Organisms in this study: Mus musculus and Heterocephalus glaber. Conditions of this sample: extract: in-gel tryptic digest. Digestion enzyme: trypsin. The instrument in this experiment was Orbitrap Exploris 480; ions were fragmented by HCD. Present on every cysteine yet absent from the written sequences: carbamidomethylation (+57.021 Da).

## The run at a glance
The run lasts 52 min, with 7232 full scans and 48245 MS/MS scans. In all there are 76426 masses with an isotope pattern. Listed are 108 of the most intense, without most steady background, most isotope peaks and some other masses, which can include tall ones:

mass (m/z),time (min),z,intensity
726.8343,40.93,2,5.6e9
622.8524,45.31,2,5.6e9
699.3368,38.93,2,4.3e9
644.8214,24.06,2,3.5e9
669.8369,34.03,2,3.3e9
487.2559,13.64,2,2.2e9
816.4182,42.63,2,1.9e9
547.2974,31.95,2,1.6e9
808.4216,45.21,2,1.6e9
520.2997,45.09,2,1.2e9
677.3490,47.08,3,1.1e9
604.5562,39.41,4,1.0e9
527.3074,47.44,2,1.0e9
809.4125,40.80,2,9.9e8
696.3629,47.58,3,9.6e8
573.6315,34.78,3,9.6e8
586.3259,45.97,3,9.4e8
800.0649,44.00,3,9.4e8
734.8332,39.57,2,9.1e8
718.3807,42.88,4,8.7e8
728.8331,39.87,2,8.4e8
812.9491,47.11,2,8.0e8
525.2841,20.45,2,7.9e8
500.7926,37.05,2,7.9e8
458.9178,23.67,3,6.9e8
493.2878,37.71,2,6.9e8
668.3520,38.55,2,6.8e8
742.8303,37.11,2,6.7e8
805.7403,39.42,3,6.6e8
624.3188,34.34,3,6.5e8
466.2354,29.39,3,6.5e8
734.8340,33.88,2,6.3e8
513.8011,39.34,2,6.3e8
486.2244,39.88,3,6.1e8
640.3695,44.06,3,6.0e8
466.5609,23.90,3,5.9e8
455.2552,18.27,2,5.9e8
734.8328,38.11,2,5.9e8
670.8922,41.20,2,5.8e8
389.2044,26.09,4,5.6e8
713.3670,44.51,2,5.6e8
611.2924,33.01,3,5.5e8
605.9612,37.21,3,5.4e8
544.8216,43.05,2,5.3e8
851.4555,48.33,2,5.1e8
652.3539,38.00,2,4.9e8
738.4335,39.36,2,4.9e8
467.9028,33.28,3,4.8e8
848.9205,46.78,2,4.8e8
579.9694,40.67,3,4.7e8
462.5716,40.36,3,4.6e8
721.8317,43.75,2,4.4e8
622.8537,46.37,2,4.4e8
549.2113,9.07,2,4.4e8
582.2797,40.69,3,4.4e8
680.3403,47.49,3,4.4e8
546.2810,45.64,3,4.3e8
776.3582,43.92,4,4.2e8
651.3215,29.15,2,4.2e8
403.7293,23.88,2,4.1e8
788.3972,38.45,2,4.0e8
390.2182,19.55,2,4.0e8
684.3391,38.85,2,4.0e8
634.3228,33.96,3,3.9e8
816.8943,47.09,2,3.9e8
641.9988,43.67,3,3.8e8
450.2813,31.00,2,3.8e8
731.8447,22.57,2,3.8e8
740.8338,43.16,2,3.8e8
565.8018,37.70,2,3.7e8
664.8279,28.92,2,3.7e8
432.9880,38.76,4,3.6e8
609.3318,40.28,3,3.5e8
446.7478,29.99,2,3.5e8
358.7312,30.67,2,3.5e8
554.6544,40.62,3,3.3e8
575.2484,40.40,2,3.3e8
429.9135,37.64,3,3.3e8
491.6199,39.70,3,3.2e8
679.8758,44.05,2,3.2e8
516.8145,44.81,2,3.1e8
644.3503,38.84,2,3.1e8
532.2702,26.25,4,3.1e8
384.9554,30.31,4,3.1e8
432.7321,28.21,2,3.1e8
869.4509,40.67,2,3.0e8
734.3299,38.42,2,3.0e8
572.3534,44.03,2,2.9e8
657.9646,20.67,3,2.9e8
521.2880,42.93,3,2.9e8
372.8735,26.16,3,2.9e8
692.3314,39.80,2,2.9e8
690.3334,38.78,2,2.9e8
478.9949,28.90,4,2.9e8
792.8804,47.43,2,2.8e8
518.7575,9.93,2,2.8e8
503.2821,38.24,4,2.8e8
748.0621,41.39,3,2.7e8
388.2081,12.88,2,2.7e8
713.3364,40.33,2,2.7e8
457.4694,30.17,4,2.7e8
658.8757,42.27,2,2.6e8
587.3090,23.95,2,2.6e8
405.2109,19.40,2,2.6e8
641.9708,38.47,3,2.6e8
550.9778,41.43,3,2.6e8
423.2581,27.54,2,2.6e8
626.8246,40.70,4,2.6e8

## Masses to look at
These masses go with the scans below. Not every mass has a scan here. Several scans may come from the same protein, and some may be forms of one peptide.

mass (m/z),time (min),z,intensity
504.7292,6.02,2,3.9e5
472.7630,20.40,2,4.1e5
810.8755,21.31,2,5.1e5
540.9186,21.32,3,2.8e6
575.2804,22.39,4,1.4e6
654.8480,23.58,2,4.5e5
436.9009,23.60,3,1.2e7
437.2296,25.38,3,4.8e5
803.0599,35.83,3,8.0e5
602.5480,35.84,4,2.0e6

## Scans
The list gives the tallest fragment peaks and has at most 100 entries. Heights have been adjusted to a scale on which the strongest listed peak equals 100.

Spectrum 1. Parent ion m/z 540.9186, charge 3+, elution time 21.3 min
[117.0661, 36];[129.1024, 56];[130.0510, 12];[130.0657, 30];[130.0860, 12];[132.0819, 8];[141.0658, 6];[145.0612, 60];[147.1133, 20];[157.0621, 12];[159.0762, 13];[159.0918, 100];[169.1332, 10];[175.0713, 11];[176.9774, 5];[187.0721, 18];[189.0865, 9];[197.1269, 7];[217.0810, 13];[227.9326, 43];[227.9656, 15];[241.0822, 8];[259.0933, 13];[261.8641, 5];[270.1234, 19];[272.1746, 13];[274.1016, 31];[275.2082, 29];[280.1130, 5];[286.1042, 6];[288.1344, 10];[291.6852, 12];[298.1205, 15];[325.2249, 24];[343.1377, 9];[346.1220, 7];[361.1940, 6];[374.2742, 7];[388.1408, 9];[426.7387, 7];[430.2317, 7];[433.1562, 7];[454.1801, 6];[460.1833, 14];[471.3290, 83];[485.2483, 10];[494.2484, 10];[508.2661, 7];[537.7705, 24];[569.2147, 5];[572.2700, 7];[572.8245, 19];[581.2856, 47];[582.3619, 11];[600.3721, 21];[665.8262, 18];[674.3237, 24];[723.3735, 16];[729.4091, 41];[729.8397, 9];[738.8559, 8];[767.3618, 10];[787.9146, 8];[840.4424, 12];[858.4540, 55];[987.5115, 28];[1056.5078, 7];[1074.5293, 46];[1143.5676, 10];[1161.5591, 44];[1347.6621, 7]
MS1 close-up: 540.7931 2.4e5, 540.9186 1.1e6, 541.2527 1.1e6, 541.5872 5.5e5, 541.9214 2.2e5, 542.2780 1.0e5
Identified fragments:
a2 117.0661
y1-H2O 129.1024
y1-NH3 130.0860
b2 145.0612
y1 147.1133
internal SS-H2O 157.0621
internal GE-CO 159.0762
imm(W) 159.0918
internal PV-CO 169.1332
internal SS 175.0713
internal GE 187.0721
internal SE-CO 189.0865
internal PV 197.1269
internal SE 217.0810
internal EE-H2O 241.0822
internal EE 259.0933
b3 274.1016
y2 275.2082
y5-H2O++ 291.6852
internal PVK 325.2249
internal SEE 346.1220
y3 374.2742
internal SSEE 433.1562
b4 460.1833
y4 471.3290
y8-H2O++ 485.2483
y8++ 494.2484
y9++ 537.7705
y10-H2O++ 572.2700
y10++ 581.2856
y5-H2O 582.3619
y5 600.3721
y11++ 674.3237
y6 729.4091
y12-H2O++ 729.8397
y12++ 738.8559
y13++ 767.3618
y7-H2O 840.4424
y7 858.4540
y8 987.5115
y9-H2O 1056.5078
y9 1074.5293
y10-H2O 1143.5676
y10 1161.5591
y11 1347.6621
Proposed sequence: SGEWSSEEEEPVKK 99%

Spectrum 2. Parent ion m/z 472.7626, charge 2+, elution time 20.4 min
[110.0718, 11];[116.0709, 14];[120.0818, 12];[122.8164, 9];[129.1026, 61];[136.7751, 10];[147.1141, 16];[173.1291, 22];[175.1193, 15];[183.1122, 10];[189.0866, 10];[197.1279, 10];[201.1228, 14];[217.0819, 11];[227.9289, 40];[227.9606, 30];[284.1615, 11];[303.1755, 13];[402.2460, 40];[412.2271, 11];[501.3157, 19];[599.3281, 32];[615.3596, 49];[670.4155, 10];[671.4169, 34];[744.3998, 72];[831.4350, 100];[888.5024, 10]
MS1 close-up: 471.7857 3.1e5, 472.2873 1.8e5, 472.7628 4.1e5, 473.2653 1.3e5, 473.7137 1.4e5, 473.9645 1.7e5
Identified fragments:
a2 173.1291
y1 175.1193
b2-H2O 183.1122
internal SE-CO 189.0866
b2 201.1228
internal SE 217.0819
y2 303.1755
y3 402.2460
y4 501.3157
y5 615.3596
y6 744.3998
y7 831.4350
Proposed sequence: LSENVVQR 99%

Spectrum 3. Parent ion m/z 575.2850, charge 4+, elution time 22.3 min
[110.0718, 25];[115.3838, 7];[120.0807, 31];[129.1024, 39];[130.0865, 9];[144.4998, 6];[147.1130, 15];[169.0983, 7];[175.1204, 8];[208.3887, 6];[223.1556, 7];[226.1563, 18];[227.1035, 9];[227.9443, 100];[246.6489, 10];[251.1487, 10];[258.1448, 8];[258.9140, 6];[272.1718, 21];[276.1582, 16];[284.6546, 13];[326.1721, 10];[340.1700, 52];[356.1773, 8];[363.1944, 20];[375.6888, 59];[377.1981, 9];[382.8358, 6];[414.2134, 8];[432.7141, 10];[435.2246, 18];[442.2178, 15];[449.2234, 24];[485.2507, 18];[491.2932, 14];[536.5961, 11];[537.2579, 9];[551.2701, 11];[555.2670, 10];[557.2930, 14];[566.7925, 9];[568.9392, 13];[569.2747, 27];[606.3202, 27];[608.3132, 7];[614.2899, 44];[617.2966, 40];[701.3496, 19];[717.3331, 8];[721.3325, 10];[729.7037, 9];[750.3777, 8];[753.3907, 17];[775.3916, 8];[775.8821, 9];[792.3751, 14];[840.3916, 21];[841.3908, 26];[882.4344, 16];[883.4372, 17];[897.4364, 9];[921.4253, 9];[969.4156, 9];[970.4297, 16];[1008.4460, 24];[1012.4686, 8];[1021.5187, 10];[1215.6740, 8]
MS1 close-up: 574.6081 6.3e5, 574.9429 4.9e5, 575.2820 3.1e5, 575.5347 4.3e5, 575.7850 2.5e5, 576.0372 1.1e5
Identified fragments:
imm(H) 110.0718
imm(F) 120.0807
y1-H2O 129.1024
y1-NH3 130.0865
y1 147.1130
a2 223.1556
b2 251.1487
y2-H2O 258.1448
y2 276.1582
b5++ 340.1700
y3 363.1944
b6++ 375.6888
b3 414.2134
b7++ 449.2234
b4 551.2701
y11++ 617.2966
y13++ 701.3496
y6 721.3325
b6 750.3777
y7 792.3751
b7 897.4364
y8 921.4253
y9 1008.4460
Proposed sequence: HLYHQAFPAPKSEATEQSEK 99%
Further peaks fit a co-eluting peptide: DGRGVEPEEFDKTSR [z=3] - y1 175.1204, b5 485.2507, y4 491.2932, y5 606.3202, b6 614.2899, y6 753.3907, b8 840.3916, y7 882.4344

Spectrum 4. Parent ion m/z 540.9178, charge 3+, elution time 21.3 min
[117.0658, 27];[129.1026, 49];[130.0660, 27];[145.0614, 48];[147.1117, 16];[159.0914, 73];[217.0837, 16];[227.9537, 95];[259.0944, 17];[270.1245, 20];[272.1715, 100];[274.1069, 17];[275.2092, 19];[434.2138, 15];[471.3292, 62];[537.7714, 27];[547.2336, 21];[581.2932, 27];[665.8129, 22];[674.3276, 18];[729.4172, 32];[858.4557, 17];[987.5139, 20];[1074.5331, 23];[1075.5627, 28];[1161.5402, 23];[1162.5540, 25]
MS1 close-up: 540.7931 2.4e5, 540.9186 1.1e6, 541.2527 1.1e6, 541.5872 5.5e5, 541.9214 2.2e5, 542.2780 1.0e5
Same precursor as scan 1 and at about the same time. Shared peaks include scan 1's y4, y6, y7, y8, y9, y9++, y10++ and y11++.
Identified fragments:
a2 117.0658
y1-H2O 129.1026
b2 145.0614
y1 147.1117
imm(W) 159.0914
internal SE 217.0837
internal EE 259.0944
b3 274.1069
y2 275.2092
y4 471.3292
y9++ 537.7714
y10++ 581.2932
y11-NH3++ 665.8129
y11++ 674.3276
y6 729.4172
y7 858.4557
y8 987.5139
y9 1074.5331
Proposed sequence: SGEWSSEEEEPVKK 99%

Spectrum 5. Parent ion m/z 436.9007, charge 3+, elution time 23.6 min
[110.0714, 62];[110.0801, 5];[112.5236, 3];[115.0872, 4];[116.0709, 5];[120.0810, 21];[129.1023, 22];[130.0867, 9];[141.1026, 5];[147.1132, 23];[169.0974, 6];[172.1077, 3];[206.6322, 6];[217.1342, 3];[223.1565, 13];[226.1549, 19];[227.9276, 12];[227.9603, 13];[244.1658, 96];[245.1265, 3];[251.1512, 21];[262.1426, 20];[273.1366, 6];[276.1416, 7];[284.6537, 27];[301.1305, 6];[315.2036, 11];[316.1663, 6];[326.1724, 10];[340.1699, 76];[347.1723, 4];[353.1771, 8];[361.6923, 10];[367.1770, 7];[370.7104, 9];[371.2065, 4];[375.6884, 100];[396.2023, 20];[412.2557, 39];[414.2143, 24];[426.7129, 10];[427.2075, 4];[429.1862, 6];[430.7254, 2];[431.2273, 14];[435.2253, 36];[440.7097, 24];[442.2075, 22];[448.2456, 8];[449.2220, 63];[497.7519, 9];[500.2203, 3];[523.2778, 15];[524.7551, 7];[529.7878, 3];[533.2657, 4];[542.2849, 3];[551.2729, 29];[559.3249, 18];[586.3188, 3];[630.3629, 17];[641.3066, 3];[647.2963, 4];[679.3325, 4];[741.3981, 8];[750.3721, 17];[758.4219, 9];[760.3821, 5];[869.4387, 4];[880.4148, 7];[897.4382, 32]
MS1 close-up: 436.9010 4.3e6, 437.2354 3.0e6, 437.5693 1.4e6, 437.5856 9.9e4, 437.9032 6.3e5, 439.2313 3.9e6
Compared with scan 3, this peptide measures about 989.43 Da lighter. Shared peaks include that scan's b3, b4, b5++, b6, b6++, b7, b7++ and y1. Shifted by that mass, divided by the ion's charge: that scan's y13++ to 206.6322 (y4++ here).
Identified fragments:
imm(H) 110.0714
imm(F) 120.0810
y1-H2O 129.1023
y1-NH3 130.0867
internal PA-CO 141.1026
y1 147.1132
internal PA 169.0974
y4++ 206.6322
a2 223.1565
y2-H2O 226.1549
y2 244.1658
b2 251.1512
internal YH-CO 273.1366
b4++ 276.1416
internal YH 301.1305
y3 315.2036
internal AFP 316.1663
b5++ 340.1699
internal QAF 347.1723
b6-NH3++ 367.1770
b6++ 375.6884
b3-H2O 396.2023
y4 412.2557
b3 414.2143
internal YHQ 429.1862
prec-NH3+++ 431.2273
b7-NH3++ 440.7097
y8++ 448.2456
b7++ 449.2220
b8++ 497.7519
a4 523.2778
b9-NH3++ 524.7551
b9++ 533.2657
b4 551.2729
y5 559.3249
y10++ 586.3188
y6 630.3629
b5 679.3325
y7-NH3 741.3981
b6 750.3721
y7 758.4219
a7 869.4387
b7-NH3 880.4148
b7 897.4382
Proposed sequence: HLYHQAFPAPK 99%

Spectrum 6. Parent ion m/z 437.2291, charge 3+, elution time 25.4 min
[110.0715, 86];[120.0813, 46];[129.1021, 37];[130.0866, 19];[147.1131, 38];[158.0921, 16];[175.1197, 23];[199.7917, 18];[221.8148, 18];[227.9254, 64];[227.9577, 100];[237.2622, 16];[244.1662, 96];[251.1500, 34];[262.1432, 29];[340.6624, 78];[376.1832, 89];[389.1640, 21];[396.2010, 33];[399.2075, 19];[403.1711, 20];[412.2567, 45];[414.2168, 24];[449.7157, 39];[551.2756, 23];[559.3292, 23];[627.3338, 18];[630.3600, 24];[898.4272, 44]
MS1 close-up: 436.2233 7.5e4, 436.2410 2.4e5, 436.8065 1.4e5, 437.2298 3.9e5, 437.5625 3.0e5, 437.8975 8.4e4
Relative to scan 5, this peptide measures about 0.99 Da heavier. Shared peaks include that scan's b2, b3, b4, y1, y2, y4, y5 and y6. Shifted by that mass, divided by the ion's charge: scan 5's b5++ to 340.6624, b6++ to 376.1832, b7 to 898.4272, b7++ to 449.7157.
Identified fragments:
imm(H) 110.0715
imm(F) 120.0813
y1-H2O 129.1021
y1-NH3 130.0866
y1 147.1131
y2 244.1662
b2 251.1500
b5++ 340.6624
b6++ 376.1832
b3-H2O 396.2010
y4 412.2567
b3 414.2168
b7++ 449.7157
b4 551.2756
y5 559.3292
y6 630.3600
b7 898.4272
Proposed sequence: HLYHQ[+0.9840]AFPAPK 99%

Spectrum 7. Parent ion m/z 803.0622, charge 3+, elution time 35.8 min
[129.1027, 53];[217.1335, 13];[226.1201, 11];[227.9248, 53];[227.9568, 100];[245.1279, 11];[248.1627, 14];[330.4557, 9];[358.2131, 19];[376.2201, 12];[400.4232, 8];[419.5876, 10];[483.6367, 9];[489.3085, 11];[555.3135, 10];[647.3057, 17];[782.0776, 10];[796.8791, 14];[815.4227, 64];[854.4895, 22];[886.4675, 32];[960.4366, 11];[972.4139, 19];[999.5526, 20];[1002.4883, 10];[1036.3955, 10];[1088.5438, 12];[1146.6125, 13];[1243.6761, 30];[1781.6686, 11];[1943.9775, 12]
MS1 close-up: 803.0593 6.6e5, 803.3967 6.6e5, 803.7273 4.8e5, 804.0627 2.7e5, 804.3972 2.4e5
Identified fragments:
y1-H2O 129.1027
y2 248.1627
y3-H2O 358.2131
y3 376.2201
y4 489.3085
b5 647.3057
b14++ 796.8791
y7 815.4227
y8 886.4675
b9-CH4SO 972.4139
y9 999.5526
b9 1036.3955
y10 1146.6125
y11 1243.6761
Proposed sequence: KM[+15.9949]EEICGGDKPFLAPNDLQTK 99%

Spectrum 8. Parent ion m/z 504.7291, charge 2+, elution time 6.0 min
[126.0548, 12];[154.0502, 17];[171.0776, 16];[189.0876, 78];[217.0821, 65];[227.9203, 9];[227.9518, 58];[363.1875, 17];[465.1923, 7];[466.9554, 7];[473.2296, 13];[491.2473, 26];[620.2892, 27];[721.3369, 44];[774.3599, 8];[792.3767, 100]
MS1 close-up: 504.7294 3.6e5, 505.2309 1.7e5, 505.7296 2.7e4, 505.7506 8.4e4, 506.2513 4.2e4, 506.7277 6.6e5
Against scan 3, the neutral mass is about 1289.67 Da lighter. Shared peaks include that scan's y3, y6 and y7.
Identified fragments:
a2 189.0876
b2 217.0821
y3 363.1875
y4 491.2473
y5 620.2892
y6 721.3369
y7-H2O 774.3599
y7 792.3767
Proposed sequence: SEATEQSEK 99%

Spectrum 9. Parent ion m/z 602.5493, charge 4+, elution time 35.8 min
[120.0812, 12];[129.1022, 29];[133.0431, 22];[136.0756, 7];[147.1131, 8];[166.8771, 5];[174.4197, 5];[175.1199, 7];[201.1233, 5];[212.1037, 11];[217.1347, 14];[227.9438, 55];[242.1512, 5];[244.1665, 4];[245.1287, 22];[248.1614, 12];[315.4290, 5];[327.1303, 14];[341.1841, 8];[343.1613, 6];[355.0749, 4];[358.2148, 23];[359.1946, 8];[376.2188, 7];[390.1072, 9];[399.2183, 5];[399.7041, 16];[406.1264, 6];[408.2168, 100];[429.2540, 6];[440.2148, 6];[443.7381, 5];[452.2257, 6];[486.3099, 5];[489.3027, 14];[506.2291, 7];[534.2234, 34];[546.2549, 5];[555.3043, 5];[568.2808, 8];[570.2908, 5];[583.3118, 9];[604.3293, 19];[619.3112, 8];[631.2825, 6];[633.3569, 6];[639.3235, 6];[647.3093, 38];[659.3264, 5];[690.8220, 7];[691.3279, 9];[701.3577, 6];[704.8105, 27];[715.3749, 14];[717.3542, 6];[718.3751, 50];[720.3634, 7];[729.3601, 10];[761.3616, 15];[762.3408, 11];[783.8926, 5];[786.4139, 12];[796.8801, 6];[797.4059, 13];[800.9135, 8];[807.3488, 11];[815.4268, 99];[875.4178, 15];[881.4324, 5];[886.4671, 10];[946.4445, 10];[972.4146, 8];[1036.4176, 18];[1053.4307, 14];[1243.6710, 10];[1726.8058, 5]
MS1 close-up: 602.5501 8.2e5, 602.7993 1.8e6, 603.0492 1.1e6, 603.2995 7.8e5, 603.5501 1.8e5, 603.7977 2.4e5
Same neutral mass as scan 7, in a different charge state and at about the same time. Recurring here: scan 7's b9, b14++, y2, y3, y4, y7, y8 and y11.
Identified fragments:
imm(F) 120.0812
y1-H2O 129.1022
imm(C(cam)) 133.0431
y1 147.1131
internal PN 212.1037
internal PF-CO 217.1347
internal LQ 242.1512
internal PF 245.1287
y2 248.1614
internal PND 327.1303
b3-CH4SO 341.1841
internal NDL 343.1613
y3-H2O 358.2148
y3-NH3 359.1946
y3 376.2188
internal CGGD 390.1072
y7-H2O++ 399.2183
y7-NH3++ 399.7041
internal M[+15.9949]EE 406.1264
y7++ 408.2168
internal PFLA 429.2540
internal PNDL 440.2148
y8++ 443.7381
internal KPFL 486.3099
y4 489.3027
a4 506.2291
b4 534.2234
b5-CH4SO 583.3118
y5 604.3293
a5 619.3112
b11++ 631.2825
b5 647.3093
y6-NH3 701.3577
b12++ 704.8105
y6 718.3751
b13++ 761.3616
b14++ 796.8801
y7-H2O 797.4059
y15++ 800.9135
b6 807.3488
y7 815.4268
y8 886.4671
b9-CH4SO 972.4146
b9 1036.4176
y11 1243.6710
Proposed sequence: KM[+15.9949]EEICGGDKPFLAPNDLQTK 99%

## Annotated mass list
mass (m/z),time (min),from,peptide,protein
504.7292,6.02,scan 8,SEATEQSEK,ATL1
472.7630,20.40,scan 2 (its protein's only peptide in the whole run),LSENVVQR,Chchd6 (rests on one peptide)
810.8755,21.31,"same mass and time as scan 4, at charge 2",SGEWSSEEEEPVKK,ATL1
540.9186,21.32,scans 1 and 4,SGEWSSEEEEPVKK,ATL1
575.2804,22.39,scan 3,HLYHQAFPAPKSEATEQSEK,ATL1
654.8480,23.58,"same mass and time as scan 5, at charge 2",HLYHQAFPAPK,ATL1
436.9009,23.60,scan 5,HLYHQAFPAPK,ATL1
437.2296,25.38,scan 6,HLYHQ[+0.9840]AFPAPK,ATL1
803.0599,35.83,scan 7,KM[+15.9949]EEICGGDKPFLAPNDLQTK,ATL1
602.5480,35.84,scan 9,KM[+15.9949]EEICGGDKPFLAPNDLQTK,ATL1

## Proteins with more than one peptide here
- Scans 1, 3, 4, 5, 6, 7, 8 and 9: 5 peptides of Atlastin-1 (ATL1, A0A0P6JCD8, Heterocephalus glaber). These scans cover residues 18-31, 370-390 and 536-555 of its 558 residues.